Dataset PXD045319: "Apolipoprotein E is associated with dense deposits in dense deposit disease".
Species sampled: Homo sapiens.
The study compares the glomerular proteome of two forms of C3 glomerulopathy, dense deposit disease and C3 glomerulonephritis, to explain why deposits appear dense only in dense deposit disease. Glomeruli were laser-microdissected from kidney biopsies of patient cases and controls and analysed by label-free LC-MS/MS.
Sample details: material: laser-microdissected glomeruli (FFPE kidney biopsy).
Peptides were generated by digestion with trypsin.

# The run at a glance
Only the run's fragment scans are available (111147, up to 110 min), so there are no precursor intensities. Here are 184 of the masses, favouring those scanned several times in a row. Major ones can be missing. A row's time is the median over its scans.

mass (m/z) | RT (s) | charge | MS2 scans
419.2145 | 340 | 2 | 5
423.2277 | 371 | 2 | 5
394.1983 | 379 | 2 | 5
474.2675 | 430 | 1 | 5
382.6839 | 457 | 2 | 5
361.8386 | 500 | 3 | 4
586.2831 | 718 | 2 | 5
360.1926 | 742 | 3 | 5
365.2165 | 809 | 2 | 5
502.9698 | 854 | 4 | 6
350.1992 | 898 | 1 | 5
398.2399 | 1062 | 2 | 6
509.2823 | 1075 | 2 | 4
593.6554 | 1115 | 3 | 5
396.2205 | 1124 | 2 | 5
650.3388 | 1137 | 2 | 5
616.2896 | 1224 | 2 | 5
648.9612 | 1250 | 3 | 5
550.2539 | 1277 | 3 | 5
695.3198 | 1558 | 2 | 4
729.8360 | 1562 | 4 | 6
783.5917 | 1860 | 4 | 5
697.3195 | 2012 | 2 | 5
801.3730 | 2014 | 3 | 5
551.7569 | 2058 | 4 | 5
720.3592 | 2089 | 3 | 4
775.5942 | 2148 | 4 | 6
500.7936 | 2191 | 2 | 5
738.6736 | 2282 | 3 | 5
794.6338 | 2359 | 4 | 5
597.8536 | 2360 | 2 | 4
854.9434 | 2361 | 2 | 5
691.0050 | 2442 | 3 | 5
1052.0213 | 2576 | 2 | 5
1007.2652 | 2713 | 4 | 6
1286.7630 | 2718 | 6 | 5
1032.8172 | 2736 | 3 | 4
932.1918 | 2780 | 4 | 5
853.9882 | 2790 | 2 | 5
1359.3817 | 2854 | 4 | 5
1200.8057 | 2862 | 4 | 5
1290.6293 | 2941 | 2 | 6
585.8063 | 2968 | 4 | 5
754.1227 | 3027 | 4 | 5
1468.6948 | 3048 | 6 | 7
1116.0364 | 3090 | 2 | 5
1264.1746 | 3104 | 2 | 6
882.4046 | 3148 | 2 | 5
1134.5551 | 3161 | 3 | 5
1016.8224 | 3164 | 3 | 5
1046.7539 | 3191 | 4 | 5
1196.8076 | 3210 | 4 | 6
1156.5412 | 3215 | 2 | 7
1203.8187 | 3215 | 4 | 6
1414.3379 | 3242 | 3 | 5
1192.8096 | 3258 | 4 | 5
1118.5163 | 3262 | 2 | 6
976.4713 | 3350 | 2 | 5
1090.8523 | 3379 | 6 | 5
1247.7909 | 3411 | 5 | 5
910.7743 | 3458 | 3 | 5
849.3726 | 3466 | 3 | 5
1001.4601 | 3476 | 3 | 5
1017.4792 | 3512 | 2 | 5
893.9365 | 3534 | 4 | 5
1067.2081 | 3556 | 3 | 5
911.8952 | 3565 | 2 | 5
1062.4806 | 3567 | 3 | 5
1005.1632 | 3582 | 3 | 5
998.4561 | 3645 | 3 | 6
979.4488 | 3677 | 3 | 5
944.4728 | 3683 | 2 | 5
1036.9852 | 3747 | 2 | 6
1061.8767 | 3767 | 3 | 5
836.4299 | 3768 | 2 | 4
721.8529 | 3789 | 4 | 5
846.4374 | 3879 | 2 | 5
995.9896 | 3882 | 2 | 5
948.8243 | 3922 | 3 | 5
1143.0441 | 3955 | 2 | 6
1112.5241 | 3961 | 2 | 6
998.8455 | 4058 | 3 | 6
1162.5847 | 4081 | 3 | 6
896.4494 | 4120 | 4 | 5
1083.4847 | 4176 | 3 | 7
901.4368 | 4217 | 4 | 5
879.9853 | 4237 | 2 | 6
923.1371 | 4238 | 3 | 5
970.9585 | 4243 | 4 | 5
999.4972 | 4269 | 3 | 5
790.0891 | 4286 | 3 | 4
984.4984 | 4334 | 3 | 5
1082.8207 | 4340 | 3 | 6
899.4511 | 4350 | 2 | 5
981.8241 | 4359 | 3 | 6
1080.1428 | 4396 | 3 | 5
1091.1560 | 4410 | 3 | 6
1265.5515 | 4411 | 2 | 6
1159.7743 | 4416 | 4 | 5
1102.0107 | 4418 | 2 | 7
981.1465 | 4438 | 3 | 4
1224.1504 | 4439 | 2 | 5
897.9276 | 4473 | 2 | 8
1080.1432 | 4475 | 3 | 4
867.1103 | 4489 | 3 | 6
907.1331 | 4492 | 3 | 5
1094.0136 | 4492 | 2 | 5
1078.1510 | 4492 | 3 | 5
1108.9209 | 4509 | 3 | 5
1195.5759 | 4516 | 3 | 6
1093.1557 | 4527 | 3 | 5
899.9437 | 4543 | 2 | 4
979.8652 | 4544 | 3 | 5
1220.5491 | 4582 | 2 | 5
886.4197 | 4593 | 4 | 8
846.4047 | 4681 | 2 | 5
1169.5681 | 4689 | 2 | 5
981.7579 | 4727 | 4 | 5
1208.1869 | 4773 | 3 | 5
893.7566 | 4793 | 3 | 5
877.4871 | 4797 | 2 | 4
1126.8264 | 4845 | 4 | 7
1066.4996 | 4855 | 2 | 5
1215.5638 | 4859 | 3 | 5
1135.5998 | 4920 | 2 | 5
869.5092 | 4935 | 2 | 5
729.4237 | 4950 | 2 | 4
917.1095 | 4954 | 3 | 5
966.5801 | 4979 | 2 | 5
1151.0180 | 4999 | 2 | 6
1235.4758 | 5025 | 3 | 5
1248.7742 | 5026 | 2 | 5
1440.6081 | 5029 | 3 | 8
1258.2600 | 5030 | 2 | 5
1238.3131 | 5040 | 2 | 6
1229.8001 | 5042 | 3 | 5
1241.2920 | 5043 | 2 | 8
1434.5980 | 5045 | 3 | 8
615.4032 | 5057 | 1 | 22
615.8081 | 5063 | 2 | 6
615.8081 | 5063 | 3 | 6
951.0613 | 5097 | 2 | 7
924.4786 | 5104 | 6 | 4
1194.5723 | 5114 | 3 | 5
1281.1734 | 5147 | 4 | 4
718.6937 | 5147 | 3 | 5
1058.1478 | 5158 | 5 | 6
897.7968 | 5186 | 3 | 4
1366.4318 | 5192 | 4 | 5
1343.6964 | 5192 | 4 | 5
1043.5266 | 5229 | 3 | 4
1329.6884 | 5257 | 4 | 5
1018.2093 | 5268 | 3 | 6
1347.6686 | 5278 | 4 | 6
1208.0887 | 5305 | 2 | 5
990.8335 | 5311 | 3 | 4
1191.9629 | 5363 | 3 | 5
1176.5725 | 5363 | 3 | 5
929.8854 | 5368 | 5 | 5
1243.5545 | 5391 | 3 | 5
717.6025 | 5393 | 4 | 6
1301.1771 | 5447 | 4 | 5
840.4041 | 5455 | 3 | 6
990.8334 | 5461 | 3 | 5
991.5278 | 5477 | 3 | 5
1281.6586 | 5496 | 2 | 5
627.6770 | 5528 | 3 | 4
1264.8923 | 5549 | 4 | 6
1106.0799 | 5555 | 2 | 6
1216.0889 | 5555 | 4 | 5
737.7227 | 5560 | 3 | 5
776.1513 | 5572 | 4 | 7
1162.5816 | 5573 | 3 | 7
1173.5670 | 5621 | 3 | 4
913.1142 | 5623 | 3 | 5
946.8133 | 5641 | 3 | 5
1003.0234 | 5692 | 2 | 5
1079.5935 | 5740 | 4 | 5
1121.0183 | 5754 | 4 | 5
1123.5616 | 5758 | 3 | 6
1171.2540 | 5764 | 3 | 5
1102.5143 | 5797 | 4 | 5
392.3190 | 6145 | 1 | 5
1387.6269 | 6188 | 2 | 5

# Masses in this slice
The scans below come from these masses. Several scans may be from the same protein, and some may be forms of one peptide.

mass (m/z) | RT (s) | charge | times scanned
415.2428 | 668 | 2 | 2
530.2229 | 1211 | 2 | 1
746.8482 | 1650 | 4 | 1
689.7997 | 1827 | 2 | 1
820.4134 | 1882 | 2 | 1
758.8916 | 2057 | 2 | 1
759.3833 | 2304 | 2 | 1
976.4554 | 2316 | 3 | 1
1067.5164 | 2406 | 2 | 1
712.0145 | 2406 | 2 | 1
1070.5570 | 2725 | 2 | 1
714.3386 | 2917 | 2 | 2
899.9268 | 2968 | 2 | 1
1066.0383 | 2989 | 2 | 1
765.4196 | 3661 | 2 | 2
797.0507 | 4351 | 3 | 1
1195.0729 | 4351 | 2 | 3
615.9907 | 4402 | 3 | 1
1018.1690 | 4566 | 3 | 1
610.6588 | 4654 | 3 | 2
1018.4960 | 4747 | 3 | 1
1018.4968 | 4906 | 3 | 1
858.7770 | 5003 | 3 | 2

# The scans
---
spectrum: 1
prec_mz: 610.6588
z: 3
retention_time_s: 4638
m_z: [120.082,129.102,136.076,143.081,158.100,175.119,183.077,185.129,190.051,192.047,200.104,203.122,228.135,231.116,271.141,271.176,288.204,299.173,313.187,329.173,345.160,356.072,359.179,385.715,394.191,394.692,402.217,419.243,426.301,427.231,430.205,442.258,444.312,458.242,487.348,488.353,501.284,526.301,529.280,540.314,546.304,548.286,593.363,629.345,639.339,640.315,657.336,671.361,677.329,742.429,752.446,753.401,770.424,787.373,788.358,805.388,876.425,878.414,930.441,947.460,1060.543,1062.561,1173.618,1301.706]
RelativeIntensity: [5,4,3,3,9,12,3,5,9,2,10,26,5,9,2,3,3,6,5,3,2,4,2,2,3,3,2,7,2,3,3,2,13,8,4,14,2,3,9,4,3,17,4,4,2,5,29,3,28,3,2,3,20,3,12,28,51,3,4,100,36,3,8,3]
Peak identities:
143.081	internal AA
175.119	y1+
185.129	internal IA
200.104	internal AQ
203.122	a2+
228.135	internal GGI
231.116	b2+
271.141	internal AAQ
271.176	y2-NH3+
288.204	y2+
299.173	internal GGIA
313.187	internal IAQ
345.160	b4+
394.191	y6-H2O++
402.217	y3-NH3+
419.243	y3+
430.205	y7-NH3++
458.242	b5+
501.284	a6+
529.280	b6+
548.286	y4+
629.345	a7+
640.315	b7-NH3+
657.336	b7+
677.329	y5+
742.429	a8+
753.401	b8-NH3+
770.424	b8+
787.373	y6-H2O+
788.358	y6-NH3+
805.388	y6+
876.425	y7+
930.441	y8-NH3+
947.460	y8+
1060.543	y9+
Hits:
#1 MVGGIAQIIAAQEEMLR: confident
From: Talin-1 (TLN1, Q9Y490)

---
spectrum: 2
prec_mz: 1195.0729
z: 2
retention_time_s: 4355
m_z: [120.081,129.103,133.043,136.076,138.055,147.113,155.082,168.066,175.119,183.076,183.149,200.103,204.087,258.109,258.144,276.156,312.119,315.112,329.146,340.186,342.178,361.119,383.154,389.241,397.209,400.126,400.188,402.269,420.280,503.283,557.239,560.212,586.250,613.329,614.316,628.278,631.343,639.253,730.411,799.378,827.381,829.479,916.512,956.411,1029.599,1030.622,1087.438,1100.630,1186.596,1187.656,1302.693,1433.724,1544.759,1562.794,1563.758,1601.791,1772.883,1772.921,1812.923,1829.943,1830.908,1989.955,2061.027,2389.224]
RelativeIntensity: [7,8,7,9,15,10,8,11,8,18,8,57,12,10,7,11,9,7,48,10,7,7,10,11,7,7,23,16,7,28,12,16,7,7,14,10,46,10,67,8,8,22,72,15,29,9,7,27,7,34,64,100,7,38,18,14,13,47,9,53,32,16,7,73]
Peak identities:
129.103	y1-H2O+
133.043	C(cam) immonium
147.113	y1+
155.082	internal GP
183.076	b2-NH3+
200.103	b2+
258.109	internal QE
258.144	y2-H2O+
276.156	y2+
312.119	b3-NH3+
315.112	internal C[Carbamidomethyl]GP
329.146	b3+
340.186	internal PLE
342.178	internal VQN
361.119	internal EAC[Carbamidomethyl]
383.154	b4-NH3+
389.241	y3+
397.209	internal GPLE
400.188	b4+
503.283	y4+
560.212	b5+
613.329	y5-H2O+
614.316	y5-NH3+
631.343	y5+
730.411	y6+
799.378	a8+
827.381	b8+
829.479	y7+
916.512	y8+
956.411	b9+
1029.599	y9+
1087.438	b10+
1100.630	y10+
1187.656	y11+
1302.693	y12+
1433.724	y13+
1544.759	y14-H2O+
1562.794	y14+
1772.921	y16+
1812.923	y17-NH3+
1829.943	y17+
1989.955	y18+
2061.027	y19+
Hits:
#1 AQEAC[Carbamidomethyl]GPLEMDSALSVVQNLEK: confident
From: Talin-1 (TLN1, Q9Y490)

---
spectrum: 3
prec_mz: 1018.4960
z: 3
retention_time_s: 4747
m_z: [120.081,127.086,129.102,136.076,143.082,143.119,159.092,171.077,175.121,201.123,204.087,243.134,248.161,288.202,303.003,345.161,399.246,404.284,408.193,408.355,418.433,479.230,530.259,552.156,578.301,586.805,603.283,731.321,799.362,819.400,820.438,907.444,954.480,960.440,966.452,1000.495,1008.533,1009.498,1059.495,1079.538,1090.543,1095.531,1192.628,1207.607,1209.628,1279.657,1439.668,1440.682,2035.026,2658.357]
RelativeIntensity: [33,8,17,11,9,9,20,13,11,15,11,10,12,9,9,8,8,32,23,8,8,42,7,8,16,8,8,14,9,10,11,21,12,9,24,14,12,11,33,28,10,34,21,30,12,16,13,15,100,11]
Peak identities:
129.102	y1-H2O+
248.161	y2+
345.161	internal C[Carbamidomethyl]AL
408.193	y3+
479.230	y4+
578.301	y5+
731.321	b7+
820.438	y7+
907.444	y8+
960.440	b9+
1059.495	b10+
1095.531	y10+
1279.657	y12+
1439.668	y13+
1440.682	y13+ M+1
Hits:
#1 TEDSGLQTQVIAAATQC[Carbamidomethyl]ALSTSQ[Deamidated]LVAC[Carbamidomethyl]TK: probable
From: Talin-1 (TLN1, Q9Y490)

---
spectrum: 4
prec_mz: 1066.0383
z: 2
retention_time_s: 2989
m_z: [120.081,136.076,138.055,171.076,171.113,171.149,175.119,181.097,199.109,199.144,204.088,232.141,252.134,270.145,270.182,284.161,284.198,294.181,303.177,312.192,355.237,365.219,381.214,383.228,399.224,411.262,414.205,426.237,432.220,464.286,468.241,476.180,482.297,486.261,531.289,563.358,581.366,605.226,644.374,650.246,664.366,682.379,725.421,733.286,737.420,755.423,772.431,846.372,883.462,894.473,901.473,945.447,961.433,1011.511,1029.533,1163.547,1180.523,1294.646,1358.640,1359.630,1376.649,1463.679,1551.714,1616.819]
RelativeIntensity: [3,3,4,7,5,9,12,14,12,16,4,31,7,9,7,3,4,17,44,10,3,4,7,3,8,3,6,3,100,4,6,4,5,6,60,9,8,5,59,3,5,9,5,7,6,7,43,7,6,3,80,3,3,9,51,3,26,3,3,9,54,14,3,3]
Peak identities:
171.113	internal VA
171.149	a2+
175.119	y1+
181.097	internal PT-H2O
199.109	internal PT
199.144	b2+
232.141	y2+
252.134	internal APT-H2O
270.145	internal APT
270.182	b3+
284.161	internal SPV
294.181	internal PTI-H2O
303.177	y3+
312.192	internal PTI
383.228	internal APTI
399.224	internal PTIS
432.220	y4+
476.180	internal PVC[Trioxidation]Q
531.289	y5+
563.358	b6-H2O+
581.366	b6+
605.226	internal PVC[Trioxidation]QE
644.374	y6+
733.286	internal PVC[Trioxidation]QEQ
737.420	b8-H2O+
755.423	b8+
772.431	y7+
883.462	y8-H2O+
901.473	y8+
1029.533	y9+
1180.523	y10+
1358.640	y12-H2O+
1376.649	y12+
1463.679	y13+
Hits:
#1 VVAPTISSPVC[Trioxidation]QEQLVEAGR: probable
From: Talin-1 (TLN1, Q9Y490)

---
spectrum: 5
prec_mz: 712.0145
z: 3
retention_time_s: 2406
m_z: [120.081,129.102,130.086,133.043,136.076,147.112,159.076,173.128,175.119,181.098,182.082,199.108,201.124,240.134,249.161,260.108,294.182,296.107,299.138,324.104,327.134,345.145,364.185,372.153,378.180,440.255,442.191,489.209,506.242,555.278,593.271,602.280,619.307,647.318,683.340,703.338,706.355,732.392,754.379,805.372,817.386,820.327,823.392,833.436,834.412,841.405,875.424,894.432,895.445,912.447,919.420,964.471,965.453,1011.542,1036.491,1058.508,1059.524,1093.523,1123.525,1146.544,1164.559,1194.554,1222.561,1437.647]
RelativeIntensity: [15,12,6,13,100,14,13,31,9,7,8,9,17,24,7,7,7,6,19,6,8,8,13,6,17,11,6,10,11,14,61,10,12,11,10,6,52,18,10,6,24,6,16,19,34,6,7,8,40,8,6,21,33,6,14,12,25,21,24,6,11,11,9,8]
Peak identities:
129.102	y1-H2O+
130.086	y1-NH3+
133.043	C(cam) immonium
147.112	y1+
159.076	b2+
201.124	y2-NH3+
240.134	b3-H2O+
372.153	internal QDQ
378.180	y3+
489.209	y4-NH3+
506.242	y4+
555.278	internal PTIQD
593.271	y5+
683.340	internal PTIQDQ
706.355	y6+
817.386	y7-NH3+
834.412	y7+
965.453	y8+
1036.491	y9+
1123.525	y10+
1194.554	y11+
1437.647	y13+
Hits:
#1 ASVPTIQDQASAMQLSQC[Carbamidomethyl]AK: confident
From: Talin-1 (TLN1, Q9Y490)
Probable co-eluting peptide: TGTAEMSSILEER [z=2] - y1+ 175.119, y7+ 833.436, y8+ 964.471, y9+ 1093.523, y10+ 1164.559

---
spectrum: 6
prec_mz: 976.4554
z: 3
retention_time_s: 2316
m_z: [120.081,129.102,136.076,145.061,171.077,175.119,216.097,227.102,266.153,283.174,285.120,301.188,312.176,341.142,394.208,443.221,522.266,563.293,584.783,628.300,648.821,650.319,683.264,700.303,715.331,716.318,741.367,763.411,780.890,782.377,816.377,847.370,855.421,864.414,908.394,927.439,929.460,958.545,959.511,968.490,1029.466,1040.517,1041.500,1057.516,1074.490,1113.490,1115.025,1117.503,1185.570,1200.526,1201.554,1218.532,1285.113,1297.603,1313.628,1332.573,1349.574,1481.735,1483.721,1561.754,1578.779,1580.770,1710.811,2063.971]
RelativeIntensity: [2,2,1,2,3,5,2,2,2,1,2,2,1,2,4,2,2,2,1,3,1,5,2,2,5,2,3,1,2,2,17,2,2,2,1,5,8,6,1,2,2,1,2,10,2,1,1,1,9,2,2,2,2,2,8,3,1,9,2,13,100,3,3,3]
Peak identities:
120.081	F immonium
145.061	b2+
175.119	y1+
216.097	b3+
227.102	internal PE
285.120	b4-H2O+
312.176	y2+
394.208	internal PPAQ
443.221	y3+
522.266	internal PPAQQ
584.783	y10-NH3++
628.300	y5+
648.821	y11-NH3++
683.264	b8-NH3+
700.303	b8+
715.331	y6+
741.367	y13++
780.890	y14-H2O++
816.377	y7+
847.370	b9+
855.421	y15++
927.439	y17++
929.460	y8+
1057.516	y9+
1074.490	b11+
1113.490	b12-H2O+
1185.570	y10+
1200.526	b13-H2O+
1218.532	b13+
1313.628	y11+
1332.573	b14-NH3+
1349.574	b14+
1481.735	y13+
1561.754	y14-NH3+
1578.779	y14+
2063.971	y19-NH3+
Hits:
#1 SGASGPENFQVGSMPPAQQQITSGQMHR: confident
From: Talin-1 (TLN1, Q9Y490)

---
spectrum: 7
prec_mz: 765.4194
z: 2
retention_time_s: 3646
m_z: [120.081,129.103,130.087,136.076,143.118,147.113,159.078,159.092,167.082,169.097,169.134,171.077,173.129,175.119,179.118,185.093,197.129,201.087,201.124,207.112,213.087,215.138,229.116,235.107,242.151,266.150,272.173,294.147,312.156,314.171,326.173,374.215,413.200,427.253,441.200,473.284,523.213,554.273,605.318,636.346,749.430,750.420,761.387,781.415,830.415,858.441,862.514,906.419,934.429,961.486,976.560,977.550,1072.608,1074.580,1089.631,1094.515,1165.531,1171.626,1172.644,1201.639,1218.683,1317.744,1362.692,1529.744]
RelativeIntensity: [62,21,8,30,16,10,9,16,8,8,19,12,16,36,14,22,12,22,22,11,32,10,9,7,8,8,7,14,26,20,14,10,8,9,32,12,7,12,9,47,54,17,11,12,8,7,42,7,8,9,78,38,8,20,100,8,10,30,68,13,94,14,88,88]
Peak identities:
136.076	Y immonium
169.134	internal PV-CO
175.119	y1+
185.093	a2+
197.129	internal PV
201.124	internal VQ[Deamidated]-CO
213.087	b2+
229.116	internal VQ[Deamidated]
294.147	b3-H2O+
312.156	b3+
326.173	internal PVQ[Deamidated]
374.215	y3+
413.200	a4+
441.200	b4+
473.284	y4+
636.346	y5+
749.430	y6+
781.415	b7+
862.514	y7+
976.560	y8+
1072.608	y9-NH3+
1089.631	y9+
1218.683	y10+
1317.744	y11+
Hits:
#1 DPVQ[Deamidated]LNLLYVQAR: confident
From: Talin-1 (TLN1, Q9Y490) (or a close relative)

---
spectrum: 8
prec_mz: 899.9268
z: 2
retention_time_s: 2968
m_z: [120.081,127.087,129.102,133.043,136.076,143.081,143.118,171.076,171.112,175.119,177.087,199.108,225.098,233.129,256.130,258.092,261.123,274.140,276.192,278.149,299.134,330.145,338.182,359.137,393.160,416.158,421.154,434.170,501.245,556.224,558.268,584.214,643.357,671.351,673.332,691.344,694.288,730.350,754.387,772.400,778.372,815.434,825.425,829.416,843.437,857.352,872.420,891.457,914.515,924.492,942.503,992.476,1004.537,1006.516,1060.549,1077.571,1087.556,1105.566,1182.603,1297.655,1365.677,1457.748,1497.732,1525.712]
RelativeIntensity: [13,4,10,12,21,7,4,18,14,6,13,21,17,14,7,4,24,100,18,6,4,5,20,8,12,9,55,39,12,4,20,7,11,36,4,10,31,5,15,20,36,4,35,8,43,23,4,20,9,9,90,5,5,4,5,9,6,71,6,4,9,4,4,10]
Peak identities:
133.043	C(cam) immonium
136.076	Y immonium
143.118	internal GI-CO
171.112	internal GI
177.087	y2+
199.108	internal PT
225.098	b2+
233.129	internal YP-CO
256.130	y3-H2O+
258.092	internal C[Carbamidomethyl]P
261.123	internal YP
274.140	y3+
338.182	b3+
359.137	internal C[Carbamidomethyl]PT
416.158	y4-H2O+
421.154	internal PYC[Carbamidomethyl]
434.170	y4+
501.245	b4+
558.268	b5+
584.214	internal YPYC[Carbamidomethyl]
643.357	a6+
671.351	b6+
694.288	y6+
754.387	b7-H2O+
772.400	b7+
825.425	b8-H2O+
843.437	b8+
857.352	y7+
914.515	a9+
924.492	b9-H2O+
942.503	b9+
1077.571	a10+
1087.556	b10-H2O+
1105.566	b10+
1365.677	b12+
1525.712	b13+
Hits:
#1 SHLYGITAVYPYC[Carbamidomethyl]PTG: confident
From: Nidogen-2 (NID2, Q14112)

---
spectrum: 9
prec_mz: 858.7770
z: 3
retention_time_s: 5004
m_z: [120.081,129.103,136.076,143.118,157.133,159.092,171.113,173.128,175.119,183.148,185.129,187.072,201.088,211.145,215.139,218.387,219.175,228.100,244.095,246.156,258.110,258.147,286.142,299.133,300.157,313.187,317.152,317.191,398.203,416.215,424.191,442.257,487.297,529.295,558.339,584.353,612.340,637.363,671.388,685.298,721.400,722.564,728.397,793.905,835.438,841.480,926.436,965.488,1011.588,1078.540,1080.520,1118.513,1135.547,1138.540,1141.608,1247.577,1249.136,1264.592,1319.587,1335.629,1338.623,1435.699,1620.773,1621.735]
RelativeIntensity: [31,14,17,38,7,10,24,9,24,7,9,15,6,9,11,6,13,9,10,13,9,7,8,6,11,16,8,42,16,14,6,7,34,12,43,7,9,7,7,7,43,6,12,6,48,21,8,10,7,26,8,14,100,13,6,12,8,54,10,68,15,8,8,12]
Peak identities:
136.076	Y immonium
143.118	a2+
157.133	internal AI-CO
171.113	b2+
175.119	y1+
185.129	internal AI
187.072	internal GE
201.088	internal AQ[Deamidated]
244.095	internal NE
246.156	y2+
258.110	internal AQ[Deamidated]G
258.147	b3+
286.142	internal GEV
300.157	internal LGE
313.187	internal IAQ
317.191	y3+
398.203	b5-H2O+
416.215	b5+
487.297	y5+
529.295	b6+
558.339	y6+
721.400	y7+
728.397	b8+
835.438	y8+
841.480	b9+
1011.588	b11+
1078.540	y10+
1118.513	y11-NH3+
1135.547	y11+
1247.577	y12-NH3+
1264.592	y12+
1335.629	y13+
1620.773	y16+
Hits:
#1 AVSSAIAQLLGEVAQ[Deamidated]GNENYAGIAAR: confident
From: Talin-1 (TLN1, Q9Y490)

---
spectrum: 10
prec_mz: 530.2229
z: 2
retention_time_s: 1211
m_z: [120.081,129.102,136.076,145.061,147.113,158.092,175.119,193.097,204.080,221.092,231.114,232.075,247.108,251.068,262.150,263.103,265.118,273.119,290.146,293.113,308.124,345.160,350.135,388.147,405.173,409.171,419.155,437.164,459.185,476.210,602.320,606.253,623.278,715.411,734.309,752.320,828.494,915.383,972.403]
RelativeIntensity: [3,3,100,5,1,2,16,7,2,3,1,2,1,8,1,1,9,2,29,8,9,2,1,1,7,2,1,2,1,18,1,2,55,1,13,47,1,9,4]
Peak identities:
120.081	F immonium
136.076	Y immonium
145.061	b2+
158.092	y1-NH3+
175.119	y1+
193.097	internal GY-CO
221.092	internal GY
265.118	internal YE-CO
273.119	y2-NH3+
290.146	y2+
293.113	internal YE
308.124	b3+
350.135	internal GYE
388.147	y3-NH3+
405.173	y3+
409.171	a4+
419.155	b4-H2O+
437.164	b4+
459.185	y4-NH3+
476.210	y4+
606.253	y5-NH3+
623.278	y5+
734.309	y6-H2O+
752.320	y6+
915.383	y7+
972.403	y8+
Hits:
#1 SGYEFADDR: confident
From: Nidogen-2 (NID2, Q14112)

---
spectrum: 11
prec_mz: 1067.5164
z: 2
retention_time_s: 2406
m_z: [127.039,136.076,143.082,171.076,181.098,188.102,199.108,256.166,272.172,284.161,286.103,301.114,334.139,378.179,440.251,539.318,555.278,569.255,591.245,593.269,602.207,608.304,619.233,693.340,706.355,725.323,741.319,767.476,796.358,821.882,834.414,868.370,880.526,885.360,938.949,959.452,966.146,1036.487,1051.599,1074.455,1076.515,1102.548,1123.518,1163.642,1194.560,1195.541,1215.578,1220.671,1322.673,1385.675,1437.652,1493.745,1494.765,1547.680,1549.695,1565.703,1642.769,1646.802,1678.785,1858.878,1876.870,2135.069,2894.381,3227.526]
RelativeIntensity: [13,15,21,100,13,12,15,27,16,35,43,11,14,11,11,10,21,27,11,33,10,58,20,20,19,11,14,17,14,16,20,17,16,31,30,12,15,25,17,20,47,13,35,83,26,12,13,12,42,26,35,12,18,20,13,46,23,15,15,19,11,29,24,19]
The same neutral mass as scan 5, at another charge and at about the same time. Shared peaks include that scan's y3+, y5+, y6+, y7+, y9+, y10+, y11+ and y13+.
Peak identities:
284.161	internal SVP
378.179	y3+
440.251	internal PTIQ
555.278	internal PTIQD
593.269	y5+
706.355	y6+
834.414	y7+
938.949	y17++
1036.487	y9+
1123.518	y10+
1194.560	y11+
1437.652	y13+
1547.680	y14-H2O+
1565.703	y14+
1678.785	y15+
1858.878	y17-H2O+
1876.870	y17+
Hits:
#1 ASVPTIQDQASAMQLSQC[Carbamidomethyl]AK: confident
From: Talin-1 (TLN1, Q9Y490)

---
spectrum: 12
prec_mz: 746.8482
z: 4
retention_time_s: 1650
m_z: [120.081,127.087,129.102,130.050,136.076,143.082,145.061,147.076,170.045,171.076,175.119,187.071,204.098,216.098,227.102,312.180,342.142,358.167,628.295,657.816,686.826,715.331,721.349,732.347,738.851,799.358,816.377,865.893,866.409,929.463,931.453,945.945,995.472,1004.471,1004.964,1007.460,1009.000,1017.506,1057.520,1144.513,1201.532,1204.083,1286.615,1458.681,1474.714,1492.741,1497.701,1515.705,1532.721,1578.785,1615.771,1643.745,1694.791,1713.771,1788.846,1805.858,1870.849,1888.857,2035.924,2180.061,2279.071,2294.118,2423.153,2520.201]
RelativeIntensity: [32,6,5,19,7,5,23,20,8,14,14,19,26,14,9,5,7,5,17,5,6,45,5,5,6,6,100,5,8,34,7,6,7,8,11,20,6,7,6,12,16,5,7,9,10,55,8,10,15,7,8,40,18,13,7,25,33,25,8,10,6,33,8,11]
Peak identities: none
Hits: no confident match

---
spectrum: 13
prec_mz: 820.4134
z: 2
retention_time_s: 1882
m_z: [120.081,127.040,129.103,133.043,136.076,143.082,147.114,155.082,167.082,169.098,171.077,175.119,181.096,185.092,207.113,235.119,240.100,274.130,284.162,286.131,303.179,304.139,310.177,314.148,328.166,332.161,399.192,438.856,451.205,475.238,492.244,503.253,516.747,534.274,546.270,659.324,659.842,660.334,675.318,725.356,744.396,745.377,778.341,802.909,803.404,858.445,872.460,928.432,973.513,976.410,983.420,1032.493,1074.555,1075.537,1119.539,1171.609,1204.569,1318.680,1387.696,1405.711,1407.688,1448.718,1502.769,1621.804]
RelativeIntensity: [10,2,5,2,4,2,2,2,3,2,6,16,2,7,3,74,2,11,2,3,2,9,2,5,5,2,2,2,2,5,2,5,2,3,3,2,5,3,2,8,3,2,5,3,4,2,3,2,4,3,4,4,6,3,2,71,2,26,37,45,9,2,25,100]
Peak identities:
120.081	F immonium
167.082	internal PS-H2O
175.119	y1+
185.092	internal PS
235.119	b2+
304.139	b3-H2O+
314.148	internal PSF-H2O
332.161	internal PSF
451.205	b4-H2O+
503.253	y4+
659.842	y11++
744.396	y6+
872.460	y7+
973.513	y8+
1074.555	y9+
1171.609	y10+
1318.680	y11+
1387.696	y12-H2O+
1405.711	y12+
1502.769	y13+
Hits:
#1 HPSFPTTQQLNVDR: confident
From: Nidogen-2 (NID2, Q14112)

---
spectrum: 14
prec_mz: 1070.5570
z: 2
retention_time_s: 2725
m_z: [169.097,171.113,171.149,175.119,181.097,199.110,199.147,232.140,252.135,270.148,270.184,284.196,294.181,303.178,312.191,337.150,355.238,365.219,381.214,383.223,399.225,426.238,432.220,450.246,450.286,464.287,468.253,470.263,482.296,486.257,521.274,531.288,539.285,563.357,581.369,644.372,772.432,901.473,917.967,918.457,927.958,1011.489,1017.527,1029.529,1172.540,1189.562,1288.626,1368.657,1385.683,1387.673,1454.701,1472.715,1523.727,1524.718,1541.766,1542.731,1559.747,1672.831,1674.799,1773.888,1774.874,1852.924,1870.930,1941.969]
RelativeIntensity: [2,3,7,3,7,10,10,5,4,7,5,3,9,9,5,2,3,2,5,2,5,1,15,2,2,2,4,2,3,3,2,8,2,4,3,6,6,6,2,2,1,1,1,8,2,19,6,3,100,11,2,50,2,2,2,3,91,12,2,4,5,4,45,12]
Relative to scan 4, this peptide measures about 9.04 Da heavier. Shared peaks include scan 4's y2+, y3+, y4+, y5+, y6+, y7+, y8+ and y9+. Shifted by that mass: that scan's y10+ to 1189.562, y12+ to 1385.683, y13+ to 1472.715.
Peak identities:
169.097	internal AP
171.113	internal VA
171.149	a2+
175.119	y1+
199.147	b2+
232.140	y2+
270.184	b3+
294.181	internal PTI-H2O
303.178	y3+
312.191	internal PTI
399.225	internal PTIS
432.220	y4+
470.263	internal EQLV
486.257	internal PTISS
531.288	y5+
563.357	b6-H2O+
581.369	b6+
644.372	y6+
772.432	y7+
901.473	y8+
1029.529	y9+
1172.540	y10-NH3+
1189.562	y10+
1288.626	y11+
1385.683	y12+
1454.701	y13-H2O+
1472.715	y13+
1542.731	y14-NH3+
1559.747	y14+
1672.831	y15+
1773.888	y16+
1852.924	y17-H2O+
1870.930	y17+
1941.969	y18+
Hits:
#1 VVAPTISSPVC[Carbamidomethyl]QEQLVEAGR: confident
From: Talin-1 (TLN1, Q9Y490)

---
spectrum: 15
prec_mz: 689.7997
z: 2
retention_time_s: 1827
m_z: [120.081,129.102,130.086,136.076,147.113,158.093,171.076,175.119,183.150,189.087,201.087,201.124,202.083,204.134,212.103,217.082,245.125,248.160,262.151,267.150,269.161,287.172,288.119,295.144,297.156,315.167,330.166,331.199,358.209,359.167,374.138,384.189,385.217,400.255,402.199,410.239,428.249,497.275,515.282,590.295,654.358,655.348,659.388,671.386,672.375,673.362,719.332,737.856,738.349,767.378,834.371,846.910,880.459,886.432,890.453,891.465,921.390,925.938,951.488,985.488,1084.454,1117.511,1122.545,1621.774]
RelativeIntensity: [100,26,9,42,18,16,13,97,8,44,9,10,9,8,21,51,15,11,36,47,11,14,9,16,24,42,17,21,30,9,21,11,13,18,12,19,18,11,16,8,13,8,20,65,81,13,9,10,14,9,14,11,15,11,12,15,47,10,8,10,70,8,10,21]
Peak identities:
120.081	F immonium
136.076	Y immonium
158.093	y1-NH3+
175.119	y1+
245.125	y2-NH3+
262.151	y2+
267.150	a2+
295.144	b2+
359.167	y3-H2O+
590.295	y5+
719.332	y6+
921.390	y8+
1084.454	y9+
Hits:
#1 FFYSDQ[Deamidated]NVDSR: probable
#2 FFYSDQN[Deamidated]VDSR: unlikely
From: Talin-1 (TLN1, Q9Y490) (or a close relative)

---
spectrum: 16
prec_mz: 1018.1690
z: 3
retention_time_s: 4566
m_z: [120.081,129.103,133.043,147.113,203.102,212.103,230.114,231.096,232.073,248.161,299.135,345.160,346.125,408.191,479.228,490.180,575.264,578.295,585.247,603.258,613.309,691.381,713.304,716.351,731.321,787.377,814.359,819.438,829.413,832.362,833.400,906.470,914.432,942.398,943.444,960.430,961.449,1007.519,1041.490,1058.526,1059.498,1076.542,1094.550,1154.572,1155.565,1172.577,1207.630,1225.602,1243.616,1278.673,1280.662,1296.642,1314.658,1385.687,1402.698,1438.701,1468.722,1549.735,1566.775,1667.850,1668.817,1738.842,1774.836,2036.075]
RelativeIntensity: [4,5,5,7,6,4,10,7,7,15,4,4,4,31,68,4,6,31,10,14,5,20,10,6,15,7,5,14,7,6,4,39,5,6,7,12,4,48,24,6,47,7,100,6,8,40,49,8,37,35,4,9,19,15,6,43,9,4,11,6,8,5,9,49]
Relative to scan 3, the neutral mass is about 0.98 Da lighter. Recurring here: that scan's b7+, b9+, b10+, y2+, y3+, y4+ and y5+. Shifted by that mass: that scan's y8+ to 906.470, y10+ to 1094.550, y12+ to 1278.673, y13+ to 1438.701.
Peak identities:
129.103	y1-H2O+
133.043	C(cam) immonium
147.113	y1+
203.102	a2+
212.103	internal QT-H2O
230.114	internal QT
231.096	b2+
232.073	internal C[Carbamidomethyl]A
248.161	y2+
345.160	internal C[Carbamidomethyl]AL
346.125	b3+
408.191	y3+
479.228	y4+
490.180	b5+
575.264	a6+
578.295	y5+
585.247	b6-H2O+
603.258	b6+
691.381	y6+
713.304	b7-H2O+
731.321	b7+
814.359	b8-H2O+
819.438	y7+
832.362	b8+
906.470	y8+
960.430	b9+
1007.519	y9+
1041.490	b10-H2O+
1059.498	b10+
1076.542	y10-H2O+
1094.550	y10+
1154.572	b11-H2O+
1155.565	b11-NH3+
1172.577	b11+
1207.630	y11+
1243.616	b12+
1278.673	y12+
1296.642	b13-H2O+
1314.658	b13+
1385.687	b14+
1402.698	y27-H2O++
1438.701	y13+
1468.722	b15-H2O+
1549.735	y14-NH3+
1566.775	y14+
1738.842	y16+
1774.836	b17+
Hits:
#1 TEDSGLQTQVIAAATQC[Carbamidomethyl]ALSTSQLVAC[Carbamidomethyl]TK: confident
From: Talin-1 (TLN1, Q9Y490)

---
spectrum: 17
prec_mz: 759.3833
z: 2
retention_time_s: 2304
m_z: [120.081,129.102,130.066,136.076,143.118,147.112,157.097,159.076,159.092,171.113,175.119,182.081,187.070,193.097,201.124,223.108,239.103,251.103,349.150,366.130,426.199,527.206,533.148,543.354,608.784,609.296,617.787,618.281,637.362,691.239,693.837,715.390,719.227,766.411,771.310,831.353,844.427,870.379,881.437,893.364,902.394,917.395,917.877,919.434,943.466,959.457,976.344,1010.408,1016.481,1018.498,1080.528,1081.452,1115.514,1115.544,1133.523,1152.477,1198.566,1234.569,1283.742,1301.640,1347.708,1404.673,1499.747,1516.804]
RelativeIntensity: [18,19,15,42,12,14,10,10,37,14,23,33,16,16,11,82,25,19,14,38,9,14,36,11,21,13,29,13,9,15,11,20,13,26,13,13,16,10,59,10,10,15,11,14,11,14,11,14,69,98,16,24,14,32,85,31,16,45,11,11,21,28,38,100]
Peak identities:
136.076	Y immonium
143.118	a2+
171.113	b2+
175.119	y1+
608.784	y10-H2O++
617.787	y10++
637.362	y5+
693.837	y12-H2O++
766.411	y6+
881.437	y7+
1018.498	y8+
1115.514	y9-H2O+
1133.523	y9+
1234.569	y10+
1404.673	y12+
Hits:
#1 IGITN[Deamidated]HDEYSLVR: confident
From: Talin-1 (TLN1, Q9Y490)

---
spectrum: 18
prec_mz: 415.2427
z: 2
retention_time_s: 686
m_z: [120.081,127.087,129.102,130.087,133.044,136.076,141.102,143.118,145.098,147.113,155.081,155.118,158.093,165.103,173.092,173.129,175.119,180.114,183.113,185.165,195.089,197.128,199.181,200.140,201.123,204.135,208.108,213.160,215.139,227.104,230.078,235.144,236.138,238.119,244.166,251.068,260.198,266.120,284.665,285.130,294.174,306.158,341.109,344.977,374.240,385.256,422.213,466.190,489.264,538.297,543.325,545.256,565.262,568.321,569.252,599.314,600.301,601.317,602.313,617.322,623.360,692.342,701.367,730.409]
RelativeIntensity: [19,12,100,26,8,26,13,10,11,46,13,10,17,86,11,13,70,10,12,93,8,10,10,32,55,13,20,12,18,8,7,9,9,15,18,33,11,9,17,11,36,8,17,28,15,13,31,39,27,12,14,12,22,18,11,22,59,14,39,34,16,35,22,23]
Peak identities:
129.102	y1-H2O+
130.087	y1-NH3+
147.113	y1+
185.165	a2+
213.160	b2+
260.198	y2+
374.240	y3+
489.264	y4+
600.301	y5-NH3+
617.322	y5+
730.409	y6+
Hits:
#1 VIQN[Deamidated]NLK: probable
From: Nidogen-2 (NID2, Q14112)

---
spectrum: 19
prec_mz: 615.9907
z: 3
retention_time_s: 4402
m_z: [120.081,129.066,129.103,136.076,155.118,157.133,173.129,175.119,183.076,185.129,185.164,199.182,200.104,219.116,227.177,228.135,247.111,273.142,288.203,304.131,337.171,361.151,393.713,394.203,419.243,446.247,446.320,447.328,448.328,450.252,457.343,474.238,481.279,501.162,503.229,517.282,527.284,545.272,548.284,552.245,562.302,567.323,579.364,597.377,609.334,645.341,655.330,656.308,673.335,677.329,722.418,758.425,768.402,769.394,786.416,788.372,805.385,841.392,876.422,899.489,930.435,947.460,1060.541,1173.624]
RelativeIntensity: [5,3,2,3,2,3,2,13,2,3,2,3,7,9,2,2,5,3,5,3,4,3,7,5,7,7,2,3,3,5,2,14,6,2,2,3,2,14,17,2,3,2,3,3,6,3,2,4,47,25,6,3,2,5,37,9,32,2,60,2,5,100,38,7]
Against scan 1, the neutral mass is about 16.00 Da heavier. Recurring here: that scan's y2+, y3+, y4+, y5+, y6+, y7+, y8+ and y9+. Moved by the same mass: scan 1's b2+ to 247.111, b4+ to 361.151, b5+ to 474.238, b6+ to 545.272, b7+ to 673.335.
Peak identities:
157.133	internal IA-CO
175.119	y1+
185.129	internal IA
199.182	internal II-CO
200.104	internal AQ
219.116	a2+
227.177	internal II
228.135	internal GGI
247.111	b2+
288.203	y2+
304.131	b3+
361.151	b4+
419.243	y3+
474.238	b5+
481.279	b6-CH4SO+
517.282	a6+
545.272	b6+
548.284	y4+
609.334	b7-CH4SO+
645.341	a7+
655.330	b7-H2O+
656.308	b7-NH3+
673.335	b7+
677.329	y5+
722.418	b8-CH4SO+
758.425	a8+
768.402	b8-H2O+
769.394	b8-NH3+
786.416	b8+
805.385	y6+
876.422	y7+
899.489	b9+
930.435	y8-NH3+
947.460	y8+
1060.541	y9+
1173.624	y10+
Hits:
#1 M[Oxidation]VGGIAQIIAAQEEMLR: confident
From: Talin-1 (TLN1, Q9Y490)

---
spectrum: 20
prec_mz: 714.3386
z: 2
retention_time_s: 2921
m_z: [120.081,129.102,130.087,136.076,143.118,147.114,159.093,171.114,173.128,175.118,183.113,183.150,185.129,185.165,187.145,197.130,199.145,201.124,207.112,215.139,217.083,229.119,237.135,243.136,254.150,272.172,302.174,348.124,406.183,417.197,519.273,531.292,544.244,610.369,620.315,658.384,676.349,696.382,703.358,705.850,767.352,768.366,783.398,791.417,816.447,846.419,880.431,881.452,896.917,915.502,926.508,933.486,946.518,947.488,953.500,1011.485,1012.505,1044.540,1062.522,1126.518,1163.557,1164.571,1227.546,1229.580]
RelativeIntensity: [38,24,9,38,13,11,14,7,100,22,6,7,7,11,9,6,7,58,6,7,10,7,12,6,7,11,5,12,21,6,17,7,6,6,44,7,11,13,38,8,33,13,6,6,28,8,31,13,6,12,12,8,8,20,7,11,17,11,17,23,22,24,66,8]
Peak identities:
173.128	a2+
175.118	y1+
183.113	b2-H2O+
187.145	internal TI-CO
197.130	internal TI-H2O
201.124	b2+
215.139	internal TI
217.083	internal TD
302.174	b3+
348.124	internal TDM
406.183	y3+
417.197	b4+
519.273	y4+
620.315	y5+
703.358	y6-CH4SO+
767.352	y6+
880.431	y7+
1011.485	y8+
1126.518	y9+
1163.557	y10-CH4SO+
1227.546	y10+
Hits:
#1 TVTDMLM[Oxidation]TIC[Carbamidomethyl]AR: confident
From: Talin-1 (TLN1, Q9Y490)

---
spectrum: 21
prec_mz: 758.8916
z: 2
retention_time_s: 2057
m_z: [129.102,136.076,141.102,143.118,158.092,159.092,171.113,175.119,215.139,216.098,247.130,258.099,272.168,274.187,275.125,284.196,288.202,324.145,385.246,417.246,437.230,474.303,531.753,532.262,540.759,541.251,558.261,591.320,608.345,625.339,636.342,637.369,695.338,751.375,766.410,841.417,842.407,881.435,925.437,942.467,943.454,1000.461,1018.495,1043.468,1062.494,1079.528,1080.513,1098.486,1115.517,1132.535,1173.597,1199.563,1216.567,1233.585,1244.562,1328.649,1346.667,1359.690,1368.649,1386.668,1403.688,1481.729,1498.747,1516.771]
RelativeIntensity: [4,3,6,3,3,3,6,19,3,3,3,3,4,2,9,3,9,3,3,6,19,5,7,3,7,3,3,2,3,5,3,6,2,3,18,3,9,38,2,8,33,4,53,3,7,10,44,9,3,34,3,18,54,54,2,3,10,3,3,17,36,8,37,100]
Relative to scan 17, the neutral mass is about 0.98 Da lighter. The peaks in common include that scan's b2+, y1+, y5+, y6+, y7+ and y8+. Moved by the same mass: scan 17's y9+ to 1132.535, y10+ to 1233.585, y12+ to 1403.688.
Peak identities:
136.076	Y immonium
143.118	a2+
158.092	y1-NH3+
171.113	b2+
175.119	y1+
215.139	internal IT
216.098	internal TN
274.187	y2+
284.196	b3+
385.246	b4+
474.303	y4+
558.261	y9-NH3++
636.342	b6+
637.369	y5+
751.375	b7+
766.410	y6+
881.435	y7+
1018.495	y8+
1043.468	b9+
1115.517	y9-NH3+
1132.535	y9+
1216.567	y10-NH3+
1233.585	y10+
1328.649	y11-H2O+
1346.667	y11+
1386.668	y12-NH3+
1403.688	y12+
1516.771	prec+
Hits:
#1 IGITNHDEYSLVR: confident
From: Talin-1 (TLN1, Q9Y490)

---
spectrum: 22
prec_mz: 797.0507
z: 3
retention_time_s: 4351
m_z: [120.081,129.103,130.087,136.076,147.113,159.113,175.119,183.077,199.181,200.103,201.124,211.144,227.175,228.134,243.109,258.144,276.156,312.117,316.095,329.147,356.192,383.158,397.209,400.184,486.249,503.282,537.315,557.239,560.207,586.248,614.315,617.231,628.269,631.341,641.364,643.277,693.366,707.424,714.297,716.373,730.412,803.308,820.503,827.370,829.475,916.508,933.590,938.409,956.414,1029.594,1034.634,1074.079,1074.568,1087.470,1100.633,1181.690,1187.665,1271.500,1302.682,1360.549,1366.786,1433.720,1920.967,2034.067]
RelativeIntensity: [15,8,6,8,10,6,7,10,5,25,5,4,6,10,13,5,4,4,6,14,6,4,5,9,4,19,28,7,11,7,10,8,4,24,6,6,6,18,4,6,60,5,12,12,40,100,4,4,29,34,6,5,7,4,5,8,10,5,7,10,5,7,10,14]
The same neutral mass as scan 2, at another charge and at about the same time. The peaks in common include scan 2's y6+, y7+, y8+, y9+, y10+, y11+, y12+ and y13+.
Peak identities:
129.103	y1-H2O+
130.087	y1-NH3+
147.113	y1+
183.077	b2-NH3+
200.103	b2+
201.124	internal LS
211.144	internal PL
228.134	internal VQ
243.109	internal QN
258.144	y2-H2O+
276.156	y2+
312.117	b3-NH3+
329.147	b3+
356.192	internal QNL
383.158	b4-NH3+
397.209	internal GPLE
400.184	b4+
486.249	y4-NH3+
503.282	y4+
560.207	b5+
614.315	y5-NH3+
617.231	b6+
631.341	y5+
714.297	b7+
730.412	y6+
827.370	b8+
829.475	y7+
916.508	y8+
938.409	b9-H2O+
956.414	b9+
1029.594	y9+
1087.470	b10+
1100.633	y10+
1187.665	y11+
1271.500	b12-H2O+
1302.682	y12+
1360.549	b13+
1433.720	y13+
Hits:
#1 AQEAC[Carbamidomethyl]GPLEMDSALSVVQNLEK: confident
From: Talin-1 (TLN1, Q9Y490)
Probable co-eluting peptide: LLGQFTLIGIPPAPR [z=2] - y1+ 175.119, b2+ 227.175, y5+ 537.315, y7+ 707.424, y8+ 820.503, y9+ 933.590, y10+ 1034.634, y13+ 1366.786

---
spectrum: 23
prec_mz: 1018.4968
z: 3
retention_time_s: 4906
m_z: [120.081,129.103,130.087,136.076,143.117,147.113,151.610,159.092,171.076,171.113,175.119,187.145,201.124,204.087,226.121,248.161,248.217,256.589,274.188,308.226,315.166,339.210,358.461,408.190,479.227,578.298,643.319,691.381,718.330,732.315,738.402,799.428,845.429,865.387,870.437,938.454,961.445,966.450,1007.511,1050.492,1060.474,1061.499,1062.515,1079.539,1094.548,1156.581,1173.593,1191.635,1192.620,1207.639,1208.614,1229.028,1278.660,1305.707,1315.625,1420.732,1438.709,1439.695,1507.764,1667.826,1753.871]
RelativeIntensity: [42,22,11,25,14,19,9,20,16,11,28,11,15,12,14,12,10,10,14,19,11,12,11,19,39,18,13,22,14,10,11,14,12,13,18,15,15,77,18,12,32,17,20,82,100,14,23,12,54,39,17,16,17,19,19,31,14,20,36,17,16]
Same precursor as scan 3, but 3 min later. A modification may sit on another residue here, which would move the fragments between the two sites. The peaks in common include that scan's y2+, y3+, y4+ and y5+.
Peak identities:
129.103	y1-H2O+
130.087	y1-NH3+
147.113	y1+
248.161	y2+
315.166	internal AAAT
408.190	y3+
479.227	y4+
578.298	y5+
691.381	y6+
732.315	b7+
1007.511	y9+
1060.474	b10+
1094.548	y10+
1207.639	y11+
1278.660	y12+
1315.625	b13+
1438.709	y13+
1667.826	y15+
Hits:
#1 TEDSGLQ[Deamidated]TQVIAAATQC[Carbamidomethyl]ALSTSQLVAC[Carbamidomethyl]TK: likely
#2 TEDSGLQTQ[Deamidated]VIAAATQC[Carbamidomethyl]ALSTSQLVAC[Carbamidomethyl]TK: unlikely
From: Talin-1 (TLN1, Q9Y490)

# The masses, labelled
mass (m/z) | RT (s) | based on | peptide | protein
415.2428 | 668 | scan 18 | VIQN[Deamidated]NLK | NID2
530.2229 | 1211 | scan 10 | SGYEFADDR | NID2
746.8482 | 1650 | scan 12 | unknown | -
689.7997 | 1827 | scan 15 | FFYSDQ[Deamidated]NVDSR (site uncertain) | TLN1 (or a close relative)
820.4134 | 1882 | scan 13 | HPSFPTTQQLNVDR | NID2
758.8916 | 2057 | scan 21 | IGITNHDEYSLVR | TLN1
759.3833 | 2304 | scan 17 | IGITN[Deamidated]HDEYSLVR | TLN1
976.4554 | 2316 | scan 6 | SGASGPENFQVGSMPPAQQQITSGQMHR | TLN1
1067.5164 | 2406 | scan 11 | ASVPTIQDQASAMQLSQC[Carbamidomethyl]AK | TLN1
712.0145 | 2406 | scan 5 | ASVPTIQDQASAMQLSQC[Carbamidomethyl]AK | TLN1
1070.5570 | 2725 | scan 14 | VVAPTISSPVC[Carbamidomethyl]QEQLVEAGR | TLN1
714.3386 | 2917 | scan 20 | TVTDMLM[Oxidation]TIC[Carbamidomethyl]AR | TLN1
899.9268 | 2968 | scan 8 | SHLYGITAVYPYC[Carbamidomethyl]PTG | NID2
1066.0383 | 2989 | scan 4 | VVAPTISSPVC[Trioxidation]QEQLVEAGR | TLN1
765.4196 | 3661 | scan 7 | DPVQ[Deamidated]LNLLYVQAR | TLN1 (or a close relative)
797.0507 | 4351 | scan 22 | AQEAC[Carbamidomethyl]GPLEMDSALSVVQNLEK | TLN1
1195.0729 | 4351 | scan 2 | AQEAC[Carbamidomethyl]GPLEMDSALSVVQNLEK | TLN1
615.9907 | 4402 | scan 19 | M[Oxidation]VGGIAQIIAAQEEMLR | TLN1
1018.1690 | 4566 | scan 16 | TEDSGLQTQVIAAATQC[Carbamidomethyl]ALSTSQLVAC[Carbamidomethyl]TK | TLN1
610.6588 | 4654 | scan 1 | MVGGIAQIIAAQEEMLR | TLN1
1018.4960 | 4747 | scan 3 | TEDSGLQTQVIAAATQC[Carbamidomethyl]ALSTSQ[Deamidated]LVAC[Carbamidomethyl]TK | TLN1
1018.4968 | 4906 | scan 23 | TEDSGLQ[Deamidated]TQVIAAATQC[Carbamidomethyl]ALSTSQLVAC[Carbamidomethyl]TK (site uncertain) | TLN1
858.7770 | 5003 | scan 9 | AVSSAIAQLLGEVAQ[Deamidated]GNENYAGIAAR | TLN1

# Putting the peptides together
- Scans 1, 2, 3, 4, 5, 6, 7, 9, 11, 14, 15, 16, 17, 19, 20, 21, 22 and 23: 11 peptides of Talin-1 (TLN1, Q9Y490). These scans cover residues 107-131, 197-220, 455-482, 693-741, 1006-1025, 1041-1062, 1097-1122 and 2494-2510 of its 2541 residues. 2 of the peptides could also come from a close relative.
- Scans 8, 10, 13 and 18: 4 peptides of Nidogen-2 (NID2, Q14112). These scans cover residues 715-728, 831-839, 1310-1316 and 1358-1373 of its 1375 residues.